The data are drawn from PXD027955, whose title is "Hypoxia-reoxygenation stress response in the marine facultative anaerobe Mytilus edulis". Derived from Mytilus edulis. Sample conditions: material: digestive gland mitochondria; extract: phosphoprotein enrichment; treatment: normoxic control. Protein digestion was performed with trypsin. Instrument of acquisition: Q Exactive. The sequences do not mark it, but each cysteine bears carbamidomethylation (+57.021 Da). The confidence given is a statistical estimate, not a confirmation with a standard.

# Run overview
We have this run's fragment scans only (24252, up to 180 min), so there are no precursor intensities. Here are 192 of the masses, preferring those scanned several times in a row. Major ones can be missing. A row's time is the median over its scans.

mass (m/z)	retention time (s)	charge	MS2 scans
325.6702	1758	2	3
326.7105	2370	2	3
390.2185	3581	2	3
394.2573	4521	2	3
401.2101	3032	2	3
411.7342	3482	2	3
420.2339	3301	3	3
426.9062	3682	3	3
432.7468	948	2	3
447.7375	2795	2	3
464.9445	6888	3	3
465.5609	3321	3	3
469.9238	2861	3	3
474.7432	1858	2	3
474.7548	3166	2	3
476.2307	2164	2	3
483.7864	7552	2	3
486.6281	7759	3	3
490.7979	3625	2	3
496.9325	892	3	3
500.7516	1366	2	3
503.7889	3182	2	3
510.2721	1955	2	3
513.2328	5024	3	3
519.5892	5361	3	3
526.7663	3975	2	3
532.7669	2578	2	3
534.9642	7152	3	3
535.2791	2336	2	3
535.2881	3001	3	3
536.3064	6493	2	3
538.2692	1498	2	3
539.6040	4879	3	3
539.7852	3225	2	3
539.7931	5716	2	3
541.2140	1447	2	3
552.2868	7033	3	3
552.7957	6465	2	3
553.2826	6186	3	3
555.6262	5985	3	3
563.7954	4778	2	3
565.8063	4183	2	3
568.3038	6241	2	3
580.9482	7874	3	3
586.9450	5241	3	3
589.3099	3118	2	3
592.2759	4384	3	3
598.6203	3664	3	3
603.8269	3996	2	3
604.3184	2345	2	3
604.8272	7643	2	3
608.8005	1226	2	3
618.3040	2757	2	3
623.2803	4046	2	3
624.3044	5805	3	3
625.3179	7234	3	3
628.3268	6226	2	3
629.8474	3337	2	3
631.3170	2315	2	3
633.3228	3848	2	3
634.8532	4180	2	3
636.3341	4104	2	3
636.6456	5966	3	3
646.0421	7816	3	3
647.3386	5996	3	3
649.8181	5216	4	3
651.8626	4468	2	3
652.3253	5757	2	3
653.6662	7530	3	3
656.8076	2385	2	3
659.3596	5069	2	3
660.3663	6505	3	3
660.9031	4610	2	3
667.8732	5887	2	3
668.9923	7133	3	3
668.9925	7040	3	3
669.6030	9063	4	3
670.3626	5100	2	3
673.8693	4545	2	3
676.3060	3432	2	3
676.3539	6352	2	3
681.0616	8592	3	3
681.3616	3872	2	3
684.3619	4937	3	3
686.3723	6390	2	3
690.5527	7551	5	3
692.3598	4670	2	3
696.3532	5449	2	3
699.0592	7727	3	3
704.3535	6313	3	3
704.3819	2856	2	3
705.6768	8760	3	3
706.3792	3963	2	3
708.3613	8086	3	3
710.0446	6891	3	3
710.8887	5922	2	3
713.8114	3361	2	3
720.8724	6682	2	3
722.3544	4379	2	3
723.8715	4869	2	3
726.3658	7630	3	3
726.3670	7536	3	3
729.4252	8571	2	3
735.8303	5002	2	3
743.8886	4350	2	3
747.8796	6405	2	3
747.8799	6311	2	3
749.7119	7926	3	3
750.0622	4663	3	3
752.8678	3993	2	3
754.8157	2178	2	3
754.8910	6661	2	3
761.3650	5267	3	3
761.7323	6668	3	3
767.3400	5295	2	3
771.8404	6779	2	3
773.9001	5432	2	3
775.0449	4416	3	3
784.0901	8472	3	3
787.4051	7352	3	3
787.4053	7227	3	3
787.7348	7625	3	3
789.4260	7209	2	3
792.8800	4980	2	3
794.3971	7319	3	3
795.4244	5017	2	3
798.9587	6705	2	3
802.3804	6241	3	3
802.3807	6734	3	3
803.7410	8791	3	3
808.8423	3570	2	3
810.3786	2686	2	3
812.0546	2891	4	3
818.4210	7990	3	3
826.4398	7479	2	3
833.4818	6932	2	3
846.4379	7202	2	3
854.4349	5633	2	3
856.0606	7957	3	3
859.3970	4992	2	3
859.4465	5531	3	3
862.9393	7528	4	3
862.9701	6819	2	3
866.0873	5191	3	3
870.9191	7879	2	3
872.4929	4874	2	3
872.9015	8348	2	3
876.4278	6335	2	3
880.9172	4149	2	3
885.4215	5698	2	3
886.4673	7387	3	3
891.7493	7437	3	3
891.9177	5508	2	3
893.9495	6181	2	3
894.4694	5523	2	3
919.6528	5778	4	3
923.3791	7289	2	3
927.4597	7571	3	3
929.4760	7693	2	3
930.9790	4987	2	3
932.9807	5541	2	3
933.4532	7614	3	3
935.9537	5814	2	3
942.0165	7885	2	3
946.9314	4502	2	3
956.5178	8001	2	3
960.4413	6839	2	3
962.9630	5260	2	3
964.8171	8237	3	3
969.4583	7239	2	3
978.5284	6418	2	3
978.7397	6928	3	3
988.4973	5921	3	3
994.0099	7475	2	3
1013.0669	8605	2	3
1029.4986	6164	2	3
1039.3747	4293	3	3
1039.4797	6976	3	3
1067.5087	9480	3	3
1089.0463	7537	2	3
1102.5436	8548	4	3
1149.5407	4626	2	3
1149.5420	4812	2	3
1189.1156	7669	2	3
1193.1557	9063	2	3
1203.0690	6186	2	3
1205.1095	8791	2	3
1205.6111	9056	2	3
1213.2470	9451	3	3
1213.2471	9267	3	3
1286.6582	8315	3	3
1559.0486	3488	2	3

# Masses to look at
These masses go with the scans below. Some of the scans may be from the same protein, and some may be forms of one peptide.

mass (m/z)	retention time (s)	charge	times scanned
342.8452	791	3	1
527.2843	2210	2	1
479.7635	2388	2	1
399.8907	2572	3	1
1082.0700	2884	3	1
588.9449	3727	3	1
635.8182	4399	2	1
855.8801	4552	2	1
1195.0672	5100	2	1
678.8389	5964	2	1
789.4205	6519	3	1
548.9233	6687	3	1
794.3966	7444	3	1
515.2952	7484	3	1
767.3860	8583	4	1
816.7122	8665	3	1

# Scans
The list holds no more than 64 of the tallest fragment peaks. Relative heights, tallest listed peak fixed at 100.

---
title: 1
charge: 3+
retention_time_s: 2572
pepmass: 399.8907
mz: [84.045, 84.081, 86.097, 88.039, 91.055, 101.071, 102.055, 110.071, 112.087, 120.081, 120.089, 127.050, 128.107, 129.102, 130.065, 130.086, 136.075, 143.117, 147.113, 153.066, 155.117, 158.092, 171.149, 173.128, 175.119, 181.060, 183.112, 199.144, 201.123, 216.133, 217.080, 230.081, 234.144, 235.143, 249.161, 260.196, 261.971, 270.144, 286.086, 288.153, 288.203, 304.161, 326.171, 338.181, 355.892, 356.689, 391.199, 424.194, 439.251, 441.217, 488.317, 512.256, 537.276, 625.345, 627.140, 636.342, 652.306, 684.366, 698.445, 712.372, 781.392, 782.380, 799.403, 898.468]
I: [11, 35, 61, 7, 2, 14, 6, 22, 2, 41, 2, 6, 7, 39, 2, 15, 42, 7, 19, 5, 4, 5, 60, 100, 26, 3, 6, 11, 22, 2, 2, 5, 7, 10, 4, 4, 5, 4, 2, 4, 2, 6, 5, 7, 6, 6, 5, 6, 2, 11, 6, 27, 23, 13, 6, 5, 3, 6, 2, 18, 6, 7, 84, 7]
Possible sequences:
- VVTVSSLAHER, probability 0.99
Fragment annotation: 175.119 = y1, 304.161 = y2, 441.217 = y3, 512.256 = y4, 625.345 = y5, 712.372 = y6, 356.689 = y6^2, 799.403 = y7, 898.468 = y8, 199.144 = b2, 158.092 = y1-17, 424.194 = y3-17, 781.392 = y7-18, 782.380 = y7-17, 391.199 = y7-18^2, 171.149 = a2, 173.128 = int VT-28, 183.112 = int VT-18, 201.123 = int VT, 270.144 = int TVS-18, 288.153 = int TVS, 84.045 = E-18 immonium, 86.097 = L/I immonium, 102.055 = E immonium, 110.071 = H immonium, 112.087 = R-17 immonium

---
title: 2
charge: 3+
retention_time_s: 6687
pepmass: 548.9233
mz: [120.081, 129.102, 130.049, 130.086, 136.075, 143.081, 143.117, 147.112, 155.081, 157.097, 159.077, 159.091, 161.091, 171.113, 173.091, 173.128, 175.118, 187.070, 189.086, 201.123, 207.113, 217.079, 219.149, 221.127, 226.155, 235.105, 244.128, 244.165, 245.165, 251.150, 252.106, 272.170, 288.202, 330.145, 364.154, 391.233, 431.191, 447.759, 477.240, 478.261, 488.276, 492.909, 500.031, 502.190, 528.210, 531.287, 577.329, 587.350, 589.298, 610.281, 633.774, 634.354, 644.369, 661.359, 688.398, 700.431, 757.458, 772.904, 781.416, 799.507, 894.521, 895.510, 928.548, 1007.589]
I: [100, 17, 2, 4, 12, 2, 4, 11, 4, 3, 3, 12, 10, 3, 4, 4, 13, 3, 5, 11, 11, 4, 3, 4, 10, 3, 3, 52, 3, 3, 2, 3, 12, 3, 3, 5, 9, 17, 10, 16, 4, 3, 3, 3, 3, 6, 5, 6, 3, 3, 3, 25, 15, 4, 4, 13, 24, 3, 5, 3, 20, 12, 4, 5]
Possible sequences:
- EAFTDADNFGVSFPK, probability 0.99
Fragment annotation: 147.112 = y1, 244.165 = y2, 391.233 = y3, 478.261 = y4, 577.329 = y5, 634.354 = y6, 781.416 = y7, 129.102 = y1-18, 130.086 = y1-17, 226.155 = y2-18, 330.145 = b3-18, 431.191 = b4-18, 173.091 = a2, 157.097 = int GV, 159.077 = int DA-28, 187.070 = int DA, 189.086 = int TD-28, 207.113 = int SF-28, 217.079 = int TD, 235.105 = int SF, 244.128 = int GVS, 120.081 = F immonium

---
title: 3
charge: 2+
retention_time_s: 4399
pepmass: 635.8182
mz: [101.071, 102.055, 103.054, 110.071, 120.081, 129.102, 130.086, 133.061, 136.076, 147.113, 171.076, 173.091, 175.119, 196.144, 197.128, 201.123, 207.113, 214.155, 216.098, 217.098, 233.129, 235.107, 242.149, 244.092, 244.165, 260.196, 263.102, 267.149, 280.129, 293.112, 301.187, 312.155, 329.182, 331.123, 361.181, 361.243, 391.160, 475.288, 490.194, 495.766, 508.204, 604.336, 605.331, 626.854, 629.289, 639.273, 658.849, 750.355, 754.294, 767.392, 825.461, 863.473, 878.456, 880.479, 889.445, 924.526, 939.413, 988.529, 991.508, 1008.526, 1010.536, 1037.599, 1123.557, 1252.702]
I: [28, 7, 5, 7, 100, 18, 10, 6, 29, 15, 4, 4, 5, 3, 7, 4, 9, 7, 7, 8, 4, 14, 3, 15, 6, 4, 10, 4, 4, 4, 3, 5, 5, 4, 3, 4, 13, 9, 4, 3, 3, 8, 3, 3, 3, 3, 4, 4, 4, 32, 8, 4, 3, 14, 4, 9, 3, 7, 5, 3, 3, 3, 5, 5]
Possible sequences:
- FDQIYENTLK, probability 0.99
Fragment annotation: 147.113 = y1, 260.196 = y2, 361.243 = y3, 475.288 = y4, 767.392 = y6, 880.479 = y7, 1008.526 = y8, 1123.557 = y9, 263.102 = b2, 391.160 = b3, 129.102 = y1-18, 130.086 = y1-17, 991.508 = y8-17, 495.766 = y8-18^2, 235.107 = a2, 214.155 = int QI-28, 216.098 = int NT, 242.149 = int QI, 244.092 = int DQ, 293.112 = int YE, 329.182 = int NTL, 508.204 = int YENT, 101.071 = Q immonium, 102.055 = E immonium, 120.081 = F immonium, 136.076 = Y immonium

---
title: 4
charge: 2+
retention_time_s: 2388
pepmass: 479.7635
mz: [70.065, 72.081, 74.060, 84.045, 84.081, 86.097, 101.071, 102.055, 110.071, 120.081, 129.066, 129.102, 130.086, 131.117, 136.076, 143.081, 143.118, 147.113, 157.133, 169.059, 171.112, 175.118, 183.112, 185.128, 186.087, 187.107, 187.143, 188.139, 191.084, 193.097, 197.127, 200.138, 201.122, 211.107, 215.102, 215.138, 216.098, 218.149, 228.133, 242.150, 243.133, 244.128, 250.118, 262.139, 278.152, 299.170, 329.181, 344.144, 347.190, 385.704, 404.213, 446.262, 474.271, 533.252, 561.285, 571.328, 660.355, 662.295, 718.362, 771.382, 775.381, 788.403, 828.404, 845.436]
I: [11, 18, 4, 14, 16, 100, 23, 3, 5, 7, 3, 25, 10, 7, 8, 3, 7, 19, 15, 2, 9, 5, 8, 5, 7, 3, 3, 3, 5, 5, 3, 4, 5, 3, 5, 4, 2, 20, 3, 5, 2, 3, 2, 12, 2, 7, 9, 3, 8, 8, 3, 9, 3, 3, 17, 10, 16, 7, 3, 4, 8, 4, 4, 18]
Possible sequences:
- LGQVDVEAK, probability 0.99
Fragment annotation: 147.113 = y1, 218.149 = y2, 347.190 = y3, 446.262 = y4, 561.285 = y5, 660.355 = y6, 845.436 = y8, 171.112 = b2, 299.170 = b3, 129.102 = y1-18, 130.086 = y1-17, 200.138 = y2-18, 201.122 = y2-17, 329.181 = y3-18, 771.382 = y7-17, 385.704 = y7-18^2, 828.404 = y8-17, 143.118 = a2, 186.087 = int GQ, 187.107 = int VD-28, 215.102 = int VD, 228.133 = int QV, 344.144 = int DVE, 72.081 = V immonium, 84.045 = E-18 immonium, 84.081 = K-17 immonium, 86.097 = L/I immonium, 101.071 = Q immonium, 102.055 = E immonium

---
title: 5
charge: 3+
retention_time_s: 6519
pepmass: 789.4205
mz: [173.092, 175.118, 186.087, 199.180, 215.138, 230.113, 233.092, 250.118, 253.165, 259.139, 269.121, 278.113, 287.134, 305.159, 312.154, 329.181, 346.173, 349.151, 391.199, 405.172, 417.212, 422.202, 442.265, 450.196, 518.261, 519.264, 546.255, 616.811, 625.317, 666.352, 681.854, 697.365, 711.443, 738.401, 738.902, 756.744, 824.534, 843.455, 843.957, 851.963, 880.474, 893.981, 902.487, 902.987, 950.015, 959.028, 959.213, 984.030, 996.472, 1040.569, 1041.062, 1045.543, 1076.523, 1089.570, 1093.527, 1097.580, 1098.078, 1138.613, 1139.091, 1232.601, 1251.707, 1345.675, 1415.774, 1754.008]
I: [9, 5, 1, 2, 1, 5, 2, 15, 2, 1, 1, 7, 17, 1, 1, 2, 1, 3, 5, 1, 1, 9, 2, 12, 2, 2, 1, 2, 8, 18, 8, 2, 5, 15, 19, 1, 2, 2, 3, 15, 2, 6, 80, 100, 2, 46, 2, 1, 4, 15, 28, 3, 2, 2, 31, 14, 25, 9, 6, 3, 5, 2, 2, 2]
Possible sequences:
- TANYITQVLLRPGASDVTGSFR, probability 0.99
Fragment annotation: 175.118 = y1, 666.352 = y6, 391.199 = y7^2, 996.472 = y10, 1093.527 = y11, 625.317 = y12^2, 681.854 = y13^2, 738.401 = y14^2, 851.963 = y16^2, 902.487 = y17^2, 959.028 = y18^2, 1040.569 = y19^2, 1097.580 = y20^2, 173.092 = b2, 287.134 = b3, 450.196 = b4, 305.159 = y2-17, 1232.601 = y12-17, 1345.675 = y13-17, 843.455 = y16-17^2, 893.981 = y17-17^2, 950.015 = y18-18^2, 269.121 = b3-18, 546.255 = b5-17, 259.139 = a3, 422.202 = a4, 186.087 = int AN, 215.138 = int IT, 230.113 = int TQ, 250.118 = int NY-28, 278.113 = int NY, 329.181 = int TQV, 349.151 = int ANY, 442.265 = int ITQV, 738.902 = y14^2 13C, 843.957 = y16-17^2 13C, 902.987 = y17^2 13C, 1098.078 = y20^2 13C

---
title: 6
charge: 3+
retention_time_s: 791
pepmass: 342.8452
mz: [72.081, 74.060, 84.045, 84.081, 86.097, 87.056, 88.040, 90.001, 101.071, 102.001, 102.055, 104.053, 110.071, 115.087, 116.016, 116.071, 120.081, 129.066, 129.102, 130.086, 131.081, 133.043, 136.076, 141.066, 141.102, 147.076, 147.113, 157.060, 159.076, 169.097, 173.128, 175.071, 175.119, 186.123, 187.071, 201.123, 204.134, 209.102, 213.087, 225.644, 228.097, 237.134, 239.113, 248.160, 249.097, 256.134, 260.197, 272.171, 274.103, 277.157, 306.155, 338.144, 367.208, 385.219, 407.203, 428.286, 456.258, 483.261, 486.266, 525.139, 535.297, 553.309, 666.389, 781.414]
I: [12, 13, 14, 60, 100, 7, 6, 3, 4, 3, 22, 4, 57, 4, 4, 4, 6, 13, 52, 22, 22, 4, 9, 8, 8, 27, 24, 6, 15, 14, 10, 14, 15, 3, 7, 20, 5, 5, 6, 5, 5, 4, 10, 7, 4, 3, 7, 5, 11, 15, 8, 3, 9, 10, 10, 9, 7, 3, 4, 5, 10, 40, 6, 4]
Possible sequences:
- SSADLPAHTK, probability 0.99
Fragment annotation: 147.113 = y1, 74.060 = y1^2, 248.160 = y2, 385.219 = y3, 456.258 = y4, 553.309 = y5, 277.157 = y5^2, 666.389 = y6, 781.414 = y7, 175.071 = b2, 129.102 = y1-18, 130.086 = y1-17, 116.071 = y2-17^2, 367.208 = y3-18, 535.297 = y5-18, 157.060 = b2-18, 228.097 = b3-18, 147.076 = a2, 131.081 = int SA-28, 141.066 = int SA-18, 141.102 = int PA-28, 159.076 = int SA, 169.097 = int PA, 187.071 = int AD, 209.102 = int AH, 239.113 = int HT, 274.103 = int SAD, 306.155 = int PAH, 407.203 = int PAHT, 84.081 = K-17 immonium, 86.097 = L/I immonium, 88.040 = D immonium, 110.071 = H immonium

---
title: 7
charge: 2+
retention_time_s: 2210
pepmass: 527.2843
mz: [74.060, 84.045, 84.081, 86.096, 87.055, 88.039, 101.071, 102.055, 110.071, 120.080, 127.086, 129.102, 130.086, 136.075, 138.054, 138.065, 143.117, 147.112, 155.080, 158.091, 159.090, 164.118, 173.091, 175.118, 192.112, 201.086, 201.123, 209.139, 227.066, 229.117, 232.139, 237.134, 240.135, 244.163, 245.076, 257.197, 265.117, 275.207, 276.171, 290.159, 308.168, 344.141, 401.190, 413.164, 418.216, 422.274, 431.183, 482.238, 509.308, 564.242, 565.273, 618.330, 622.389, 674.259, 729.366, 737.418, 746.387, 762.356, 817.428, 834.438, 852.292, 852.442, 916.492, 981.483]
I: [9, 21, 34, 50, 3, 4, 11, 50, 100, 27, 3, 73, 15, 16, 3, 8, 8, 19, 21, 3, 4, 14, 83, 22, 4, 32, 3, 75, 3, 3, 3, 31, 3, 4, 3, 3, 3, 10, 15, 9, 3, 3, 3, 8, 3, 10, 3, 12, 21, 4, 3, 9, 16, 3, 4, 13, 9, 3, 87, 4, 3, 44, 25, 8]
Possible sequences:
- HVAQSIGWR, probability 0.99
Fragment annotation: 175.118 = y1, 418.216 = y3, 618.330 = y5, 746.387 = y6, 817.428 = y7, 916.492 = y8, 237.134 = b2, 308.168 = b3, 158.091 = y1-17, 401.190 = y3-17, 729.366 = y6-17, 290.159 = b3-18, 209.139 = a2, 84.045 = Q-17 immonium, 86.096 = L/I immonium, 101.071 = Q immonium, 110.071 = H immonium, 159.090 = W immonium

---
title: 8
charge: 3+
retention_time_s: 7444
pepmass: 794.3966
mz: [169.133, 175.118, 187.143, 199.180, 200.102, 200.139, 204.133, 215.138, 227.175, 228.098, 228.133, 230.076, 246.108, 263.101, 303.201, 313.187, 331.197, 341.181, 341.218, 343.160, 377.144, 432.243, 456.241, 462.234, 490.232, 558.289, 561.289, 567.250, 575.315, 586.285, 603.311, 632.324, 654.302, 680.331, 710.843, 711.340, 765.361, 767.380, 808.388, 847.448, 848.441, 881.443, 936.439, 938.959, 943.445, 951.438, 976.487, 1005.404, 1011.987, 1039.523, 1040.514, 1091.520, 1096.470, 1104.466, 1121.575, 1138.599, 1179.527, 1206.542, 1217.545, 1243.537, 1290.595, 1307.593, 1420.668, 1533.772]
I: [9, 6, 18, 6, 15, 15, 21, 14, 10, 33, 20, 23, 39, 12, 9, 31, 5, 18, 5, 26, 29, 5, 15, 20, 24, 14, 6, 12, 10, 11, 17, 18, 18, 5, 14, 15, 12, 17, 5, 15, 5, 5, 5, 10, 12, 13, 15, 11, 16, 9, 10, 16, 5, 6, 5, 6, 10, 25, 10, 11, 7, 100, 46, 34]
Possible sequences:
- SGTIFDNILITDDESKAEEVGK, probability 0.99
Fragment annotation: 204.133 = y2, 303.201 = y3, 432.243 = y4, 561.289 = y5, 632.324 = y6, 847.448 = y8, 976.487 = y9, 1091.520 = y10, 1206.542 = y11, 1307.593 = y12, 654.302 = y12^2, 1420.668 = y13, 710.843 = y13^2, 1533.772 = y14, 767.380 = y14^2, 1011.987 = y18^2, 246.108 = b3, 228.098 = b3-18, 341.181 = b4-18, 187.143 = int TI-28, 199.180 = int IL-28, 200.139 = int KA, 215.138 = int TI, 227.175 = int IL, 228.133 = int NI, 230.076 = int DN, 263.101 = int FD, 341.218 = int NIL, 343.160 = int DNI, 377.144 = int FDN, 456.241 = int DNIL, 711.340 = y13^2 13C

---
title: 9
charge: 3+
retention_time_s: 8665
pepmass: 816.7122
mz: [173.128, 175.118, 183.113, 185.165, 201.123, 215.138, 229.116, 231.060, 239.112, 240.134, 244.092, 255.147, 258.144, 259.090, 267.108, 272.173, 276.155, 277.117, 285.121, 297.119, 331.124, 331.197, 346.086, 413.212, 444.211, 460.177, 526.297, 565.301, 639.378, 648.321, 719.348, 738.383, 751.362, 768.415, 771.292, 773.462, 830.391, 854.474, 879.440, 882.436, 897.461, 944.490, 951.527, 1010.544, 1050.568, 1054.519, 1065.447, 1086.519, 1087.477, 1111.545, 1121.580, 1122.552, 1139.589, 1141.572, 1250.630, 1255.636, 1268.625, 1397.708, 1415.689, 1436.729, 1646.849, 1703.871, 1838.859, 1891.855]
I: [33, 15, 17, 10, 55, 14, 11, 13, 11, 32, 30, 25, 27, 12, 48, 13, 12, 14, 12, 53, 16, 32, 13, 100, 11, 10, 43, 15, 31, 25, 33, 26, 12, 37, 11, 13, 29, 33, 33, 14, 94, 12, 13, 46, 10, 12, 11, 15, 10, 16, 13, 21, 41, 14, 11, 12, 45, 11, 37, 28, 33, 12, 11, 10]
Possible sequences:
- LSGADLDDDEFEEIEELIHEK as its M+2 isotope, probability 0.99
Fragment annotation: 276.155 = y2, 413.212 = y3, 526.297 = y4, 639.378 = y5, 768.415 = y6, 897.461 = y7, 1010.544 = y8, 1139.589 = y9, 1268.625 = y10, 1415.689 = y11, 830.391 = y13^2, 201.123 = b2, 258.144 = b3, 444.211 = b5, 879.440 = y7-18, 1121.580 = y9-18, 1122.552 = y9-17, 1250.630 = y10-18, 1397.708 = y11-18, 183.113 = b2-18, 240.134 = b3-18, 173.128 = a2, 229.116 = int DL, 231.060 = int DD, 239.112 = int HE-28, 244.092 = int GAD, 259.090 = int EE, 267.108 = int HE, 277.117 = int EF, 331.124 = int SGAD, 346.086 = int DDD

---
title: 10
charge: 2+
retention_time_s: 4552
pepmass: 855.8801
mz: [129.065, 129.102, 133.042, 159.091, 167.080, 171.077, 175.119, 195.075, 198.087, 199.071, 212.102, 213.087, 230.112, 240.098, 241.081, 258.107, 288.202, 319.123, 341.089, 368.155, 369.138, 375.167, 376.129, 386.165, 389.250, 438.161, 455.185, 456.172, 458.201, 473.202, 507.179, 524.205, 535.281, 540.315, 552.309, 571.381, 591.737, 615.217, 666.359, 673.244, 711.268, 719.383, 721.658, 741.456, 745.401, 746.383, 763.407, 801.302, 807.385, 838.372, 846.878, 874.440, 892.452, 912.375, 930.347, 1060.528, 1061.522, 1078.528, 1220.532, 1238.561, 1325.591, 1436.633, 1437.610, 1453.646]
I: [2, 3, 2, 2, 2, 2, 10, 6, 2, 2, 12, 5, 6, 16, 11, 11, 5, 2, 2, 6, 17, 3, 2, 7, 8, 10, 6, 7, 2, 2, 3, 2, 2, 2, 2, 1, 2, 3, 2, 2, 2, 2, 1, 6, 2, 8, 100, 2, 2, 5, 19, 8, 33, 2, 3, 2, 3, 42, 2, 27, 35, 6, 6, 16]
Possible sequences:
- QEQSCWEPNYTIR, probability 0.99
Fragment annotation: 175.119 = y1, 288.202 = y2, 389.250 = y3, 552.309 = y4, 666.359 = y5, 763.407 = y6, 892.452 = y7, 1078.528 = y8, 1238.561 = y9, 1325.591 = y10, 1453.646 = y11, 258.107 = b2, 386.165 = b3, 473.202 = b4, 535.281 = y4-17, 745.401 = y6-18, 746.383 = y6-17, 874.440 = y7-18, 1060.528 = y8-18, 1436.633 = y11-17, 240.098 = b2-18, 241.081 = b2-17, 368.155 = b3-18, 369.138 = b3-17, 455.185 = b4-18, 456.172 = b4-17, 615.217 = b5-18, 801.302 = b6-18, 930.347 = b7-18, 230.112 = a2, 846.878 = precursor-18^2, 212.102 = int PN, 375.167 = int PNY, 376.129 = int QSC, 133.042 = C(cam) immonium, 159.091 = W immonium, 1061.522 = y8-18 13C

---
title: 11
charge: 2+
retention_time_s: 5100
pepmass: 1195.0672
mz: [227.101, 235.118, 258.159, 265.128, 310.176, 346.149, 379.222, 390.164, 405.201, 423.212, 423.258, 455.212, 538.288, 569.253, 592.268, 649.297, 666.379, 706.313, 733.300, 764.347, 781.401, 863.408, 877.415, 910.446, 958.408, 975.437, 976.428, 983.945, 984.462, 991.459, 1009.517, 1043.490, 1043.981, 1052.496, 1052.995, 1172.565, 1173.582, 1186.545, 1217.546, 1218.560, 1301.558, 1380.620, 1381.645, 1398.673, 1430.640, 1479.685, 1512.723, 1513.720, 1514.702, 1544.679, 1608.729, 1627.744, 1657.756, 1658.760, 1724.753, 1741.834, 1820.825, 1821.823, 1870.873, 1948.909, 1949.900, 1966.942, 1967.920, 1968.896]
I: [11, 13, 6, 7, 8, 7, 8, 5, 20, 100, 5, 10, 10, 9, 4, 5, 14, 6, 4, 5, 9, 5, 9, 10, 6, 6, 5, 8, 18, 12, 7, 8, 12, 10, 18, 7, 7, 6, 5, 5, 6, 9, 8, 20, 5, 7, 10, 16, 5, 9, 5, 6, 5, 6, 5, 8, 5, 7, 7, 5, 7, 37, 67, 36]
Possible sequences:
- WVHPEIDNPEYVEDKDLYK, probability 0.99
Fragment annotation: 310.176 = y2, 423.258 = y3, 538.288 = y4, 666.379 = y5, 781.401 = y6, 910.446 = y7, 1009.517 = y8, 1172.565 = y9, 1398.673 = y11, 1512.723 = y12, 1627.744 = y13, 1966.942 = y16, 1052.496 = y17^2, 423.212 = b3, 649.297 = b5, 877.415 = b7, 991.459 = b8, 1217.546 = b10, 1380.620 = b11, 1479.685 = b12, 1608.729 = b13, 983.945 = b16^2, 1381.645 = y11-17, 1949.900 = y16-17, 1043.490 = y17-18^2, 1043.981 = y17-17^2, 405.201 = b3-18, 975.437 = b16-17^2, 258.159 = a2, 1186.545 = precursor-17^2, 227.101 = int PE, 235.118 = int HP, 390.164 = int PEY, 455.212 = int PEID, 569.253 = int PEIDN, 733.300 = int PEYVED, 1052.995 = y17^2 13C, 1218.560 = b10 13C, 1513.720 = y12 13C

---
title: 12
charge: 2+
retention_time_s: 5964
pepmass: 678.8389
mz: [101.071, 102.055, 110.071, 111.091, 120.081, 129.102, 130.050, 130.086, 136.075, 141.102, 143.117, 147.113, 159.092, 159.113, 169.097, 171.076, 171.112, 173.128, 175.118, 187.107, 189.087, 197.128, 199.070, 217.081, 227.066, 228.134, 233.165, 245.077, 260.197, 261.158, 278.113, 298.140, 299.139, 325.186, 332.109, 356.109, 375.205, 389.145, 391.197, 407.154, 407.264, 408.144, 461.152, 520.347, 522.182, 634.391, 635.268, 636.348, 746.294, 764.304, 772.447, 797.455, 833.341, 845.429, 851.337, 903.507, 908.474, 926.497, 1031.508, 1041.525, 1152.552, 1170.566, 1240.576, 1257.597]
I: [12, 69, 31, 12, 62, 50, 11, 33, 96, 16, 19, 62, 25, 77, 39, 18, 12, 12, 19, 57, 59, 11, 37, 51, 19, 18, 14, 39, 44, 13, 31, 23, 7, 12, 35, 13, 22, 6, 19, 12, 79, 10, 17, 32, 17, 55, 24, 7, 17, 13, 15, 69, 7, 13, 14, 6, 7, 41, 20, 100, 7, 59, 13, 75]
Possible sequences:
- VSEDEYNLFLK, probability 0.99
Fragment annotation: 147.113 = y1, 260.197 = y2, 407.264 = y3, 520.347 = y4, 634.391 = y5, 797.455 = y6, 926.497 = y7, 1041.525 = y8, 1170.566 = y9, 1257.597 = y10, 187.107 = b2, 129.102 = y1-18, 130.086 = y1-17, 1152.552 = y9-18, 1240.576 = y10-17, 169.097 = b2-18, 298.140 = b3-18, 159.113 = a2, 189.087 = int SE-28, 199.070 = int SE-18, 217.081 = int SE, 227.066 = int ED-18, 228.134 = int NL, 233.165 = int LF-28, 245.077 = int ED, 261.158 = int LF, 278.113 = int YN, 332.109 = int SED, 375.205 = int NLF, 389.145 = int EYN-18, 391.197 = int YNL, 407.154 = int EYN, 461.152 = int SEDE, 522.182 = int DEYN, 102.055 = E immonium, 120.081 = F immonium, 136.075 = Y immonium

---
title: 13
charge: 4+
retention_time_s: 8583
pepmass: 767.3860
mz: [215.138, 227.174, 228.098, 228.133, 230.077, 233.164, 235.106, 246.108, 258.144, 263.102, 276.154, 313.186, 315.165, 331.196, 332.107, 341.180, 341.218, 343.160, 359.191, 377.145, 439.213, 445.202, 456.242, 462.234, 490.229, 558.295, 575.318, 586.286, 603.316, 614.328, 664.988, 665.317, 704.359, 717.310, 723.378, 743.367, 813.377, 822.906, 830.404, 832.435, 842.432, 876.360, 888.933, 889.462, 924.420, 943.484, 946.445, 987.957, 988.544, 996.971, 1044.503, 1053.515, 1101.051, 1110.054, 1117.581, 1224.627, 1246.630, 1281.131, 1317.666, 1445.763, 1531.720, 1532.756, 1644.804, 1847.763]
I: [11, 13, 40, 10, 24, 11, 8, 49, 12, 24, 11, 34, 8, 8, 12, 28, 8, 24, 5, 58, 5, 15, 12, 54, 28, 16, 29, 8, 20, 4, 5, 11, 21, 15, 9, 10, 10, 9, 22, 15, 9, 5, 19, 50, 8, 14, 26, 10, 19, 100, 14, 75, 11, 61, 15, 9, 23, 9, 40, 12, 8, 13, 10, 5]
Relative to scan 8, the neutral mass is about 685.35 Da heavier. The peaks in common include that scan's b3. Moved by the same mass, divided by the ion's charge: scan 8's y3 to 988.544 (y8 here), y4 to 1117.581 (y9 here), y5 to 1246.630 (y10 here), y6 to 1317.666 (y11 here), y12^2 to 996.971 (y17^2 here).
Possible sequences:
- SGTIFDNILITDDESKAEEVGKELWEK, probability 0.99
Fragment annotation: 276.154 = y2, 462.234 = y3, 575.318 = y4, 704.359 = y5, 988.544 = y8, 1117.581 = y9, 1246.630 = y10, 1317.666 = y11, 1445.763 = y12, 723.378 = y12^2, 888.933 = y15^2, 946.445 = y16^2, 996.971 = y17^2, 664.988 = y17^3, 1053.515 = y18^2, 1110.054 = y19^2, 1281.131 = y22^2, 246.108 = b3, 359.191 = b4, 258.144 = y2-18, 445.202 = y3-17, 558.295 = y4-17, 1644.804 = y14-17, 822.906 = y14-17^2, 987.957 = y17-18^2, 1044.503 = y18-18^2, 1101.051 = y19-18^2, 228.098 = b3-18, 341.180 = b4-18, 717.310 = b7-18, 830.404 = b8-18, 943.484 = b9-18, 331.196 = a4, 215.138 = int TI, 227.174 = int IL, 228.133 = int NI, 230.077 = int DN, 235.106 = int FD-28, 263.102 = int FD, 315.165 = int GKE, 332.107 = int TDD, 341.218 = int NIL, 343.160 = int DNI, 377.145 = int FDN, 456.242 = int DNIL, 490.229 = int IFDN

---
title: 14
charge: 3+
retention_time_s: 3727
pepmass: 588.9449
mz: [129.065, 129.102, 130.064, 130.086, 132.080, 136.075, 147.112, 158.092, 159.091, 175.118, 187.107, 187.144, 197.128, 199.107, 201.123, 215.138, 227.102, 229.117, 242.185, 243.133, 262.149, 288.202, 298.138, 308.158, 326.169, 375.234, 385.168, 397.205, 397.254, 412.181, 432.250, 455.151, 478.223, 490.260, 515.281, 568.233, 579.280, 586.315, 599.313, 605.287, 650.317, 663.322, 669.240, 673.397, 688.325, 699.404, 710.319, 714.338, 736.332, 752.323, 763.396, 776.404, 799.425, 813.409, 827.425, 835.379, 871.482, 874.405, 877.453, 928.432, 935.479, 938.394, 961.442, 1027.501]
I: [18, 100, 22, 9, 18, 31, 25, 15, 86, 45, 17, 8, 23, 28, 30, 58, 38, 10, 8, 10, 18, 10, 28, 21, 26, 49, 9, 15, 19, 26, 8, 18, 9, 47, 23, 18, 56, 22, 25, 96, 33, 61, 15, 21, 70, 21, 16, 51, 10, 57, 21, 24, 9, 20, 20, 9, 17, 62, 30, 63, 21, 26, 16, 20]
Possible sequences:
- KIPEANSSWM[Oxidation]DDSIR, probability 0.99
Fragment annotation: 175.118 = y1, 288.202 = y2, 375.234 = y3, 490.260 = y4, 605.287 = y5, 752.323 = y6, 938.394 = y7, 242.185 = b2, 827.425 = b8, 158.092 = y1-17, 688.325 = y6-64, 874.405 = y7-64, 799.425 = a8, 298.138 = int PEA, 412.181 = int PEAN, 159.091 = W immonium

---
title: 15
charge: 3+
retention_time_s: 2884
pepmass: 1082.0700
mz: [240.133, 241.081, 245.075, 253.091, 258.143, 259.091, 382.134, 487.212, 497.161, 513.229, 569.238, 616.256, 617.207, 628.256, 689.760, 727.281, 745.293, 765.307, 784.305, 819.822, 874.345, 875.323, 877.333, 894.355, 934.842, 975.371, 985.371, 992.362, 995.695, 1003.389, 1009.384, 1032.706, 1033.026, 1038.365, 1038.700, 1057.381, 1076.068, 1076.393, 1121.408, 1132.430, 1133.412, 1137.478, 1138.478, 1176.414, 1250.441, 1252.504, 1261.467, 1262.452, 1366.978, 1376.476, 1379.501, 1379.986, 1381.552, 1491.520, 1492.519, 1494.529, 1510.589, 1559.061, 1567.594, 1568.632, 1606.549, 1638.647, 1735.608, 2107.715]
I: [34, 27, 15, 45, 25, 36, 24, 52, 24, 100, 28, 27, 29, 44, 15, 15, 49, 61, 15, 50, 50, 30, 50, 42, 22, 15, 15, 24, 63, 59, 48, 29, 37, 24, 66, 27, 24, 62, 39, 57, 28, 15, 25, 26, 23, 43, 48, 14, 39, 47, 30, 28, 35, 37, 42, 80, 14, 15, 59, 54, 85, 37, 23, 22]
Possible sequences:
- KEGGDEEEEEEDDDAGEEDKDEHDHDEL, probability 0.99
Fragment annotation: 513.229 = y4, 628.256 = y5, 765.307 = y6, 894.355 = y7, 1009.384 = y8, 1137.478 = y9, 569.238 = y9^2, 1252.504 = y10, 1381.552 = y11, 1510.589 = y12, 1567.594 = y13, 784.305 = y13^2, 1638.647 = y14, 819.822 = y14^2, 877.333 = y15^2, 934.842 = y16^2, 992.362 = y17^2, 1121.408 = y19^2, 1250.441 = y21^2, 1379.501 = y23^2, 258.143 = b2, 487.212 = b5, 616.256 = b6, 745.293 = b7, 874.345 = b8, 1003.389 = b9, 1132.430 = b10, 1261.467 = b11, 1376.476 = b12, 1491.520 = b13, 1606.549 = b14, 2107.715 = b19, 1492.519 = b26^2, 240.133 = b2-18, 727.281 = b7-18, 985.371 = b9-18, 1076.068 = precursor-18^3, 1076.393 = precursor-17^3, 241.081 = int EE-18, 245.075 = int DE, 253.091 = int HD, 259.091 = int EE, 382.134 = int DEH, 497.161 = int DEHD

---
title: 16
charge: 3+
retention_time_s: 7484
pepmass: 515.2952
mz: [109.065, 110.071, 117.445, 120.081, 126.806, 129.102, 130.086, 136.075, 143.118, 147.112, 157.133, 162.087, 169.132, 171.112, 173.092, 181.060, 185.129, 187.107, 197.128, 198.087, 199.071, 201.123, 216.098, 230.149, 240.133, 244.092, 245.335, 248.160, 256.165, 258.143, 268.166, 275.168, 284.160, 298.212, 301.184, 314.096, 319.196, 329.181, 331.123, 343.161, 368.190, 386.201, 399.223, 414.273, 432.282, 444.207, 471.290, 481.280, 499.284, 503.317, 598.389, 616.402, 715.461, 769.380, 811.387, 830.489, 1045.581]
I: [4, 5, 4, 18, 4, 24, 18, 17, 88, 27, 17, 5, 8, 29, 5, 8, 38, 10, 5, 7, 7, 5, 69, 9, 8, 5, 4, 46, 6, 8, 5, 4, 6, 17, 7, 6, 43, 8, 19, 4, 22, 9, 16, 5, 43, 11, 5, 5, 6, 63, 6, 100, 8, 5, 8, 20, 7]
Possible sequences:
- GLSQISQDVLALATK, probability 0.99
Fragment annotation: 147.112 = y1, 248.160 = y2, 319.196 = y3, 432.282 = y4, 503.317 = y5, 616.402 = y6, 715.461 = y7, 830.489 = y8, 1045.581 = y10, 171.112 = b2, 258.143 = b3, 386.201 = b4, 499.284 = b5, 129.102 = y1-18, 130.086 = y1-17, 301.184 = y3-18, 414.273 = y4-18, 598.389 = y6-18, 240.133 = b3-18, 368.190 = b4-18, 481.280 = b5-18, 811.387 = b8-18, 143.118 = a2, 230.149 = a3, 471.290 = a5, 157.133 = int LA-28, 173.092 = int AT, 185.129 = int LA, 198.087 = int SQ-18, 201.123 = int LS, 216.098 = int SQ, 244.092 = int QD, 256.165 = int ALA, 298.212 = int LAL, 329.181 = int LSQ, 331.123 = int SQD, 343.161 = int QDV, 399.223 = int DVLA, 444.207 = int ISQD

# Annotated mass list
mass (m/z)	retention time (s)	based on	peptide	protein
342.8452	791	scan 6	SSADLPAHTK	Acetyltransferase component of pyruvate dehydrogenase complex (A0A8S3TJ82)
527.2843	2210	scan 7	HVAQSIGWR	RDH12 (A0A8S3RU06)
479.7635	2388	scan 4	LGQVDVEAK	Small ribosomal subunit protein uS9m (A0A8S3VC88)
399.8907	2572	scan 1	VVTVSSLAHER	RDH12 (A0A8S3RU06)
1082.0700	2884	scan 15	KEGGDEEEEEEDDDAGEEDKDEHDHDEL	Calreticulin (A0A8S3R7D4)
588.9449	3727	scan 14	KIPEANSSWM[Oxidation]DDSIR	Acetyltransferase component of pyruvate dehydrogenase complex (A0A8S3TJ82)
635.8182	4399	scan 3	FDQIYENTLK	Small ribosomal subunit protein uS9m (A0A8S3VC88)
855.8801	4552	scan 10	QEQSCWEPNYTIR	Phospholipid scramblase (A0A8S3S7P0)
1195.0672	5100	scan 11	WVHPEIDNPEYVEDKDLYK	Calreticulin (A0A8S3R7D4)
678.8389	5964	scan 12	VSEDEYNLFLK	Small ribosomal subunit protein uS9m (A0A8S3VC88)
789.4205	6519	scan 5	TANYITQVLLRPGASDVTGSFR	Dolichol-phosphate mannosyltransferase subunit 1 (A0A8S3T029)
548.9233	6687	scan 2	EAFTDADNFGVSFPK	Phospholipid scramblase (A0A8S3S7P0)
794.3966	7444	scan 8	SGTIFDNILITDDESKAEEVGK	Calreticulin (A0A8S3R7D4)
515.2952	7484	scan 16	GLSQISQDVLALATK	Acetyltransferase component of pyruvate dehydrogenase complex (A0A8S3TJ82)
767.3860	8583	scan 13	SGTIFDNILITDDESKAEEVGKELWEK	Calreticulin (A0A8S3R7D4)
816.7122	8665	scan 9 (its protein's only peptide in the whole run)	LSGADLDDDEFEEIEELIHEK as its M+2 isotope	VMP1 (A0A8S3RAM0) (rests on one peptide)

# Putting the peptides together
- Scans 1 and 7: 2 peptides of RDH12 (MEDL_23964, A0A8S3RU06). These scans cover residues 183-193 and 253-261 of its 329 residues.
- Scans 2 and 10: 2 peptides of Phospholipid scramblase (MEDL_26942, A0A8S3S7P0). These scans cover residues 225-237 and 289-303 of its 334 residues.
- Scans 3, 4 and 12: 3 peptides of Small ribosomal subunit protein uS9m (MEDL_66550, A0A8S3VC88). These scans cover residues 195-204, 225-235 and 334-342 of its 407 residues.
- Scans 6, 14 and 16: 3 peptides of Acetyltransferase component of pyruvate dehydrogenase complex (MEDL_46351, A0A8S3TJ82). These scans cover residues 60-69, 342-356 and 385-399 of its 495 residues.
- Scans 8, 11, 13 and 15: 4 peptides of Calreticulin (MEDL_18512, A0A8S3R7D4). These scans cover residues 289-307, 323-349 and 385-412 of its 412 residues.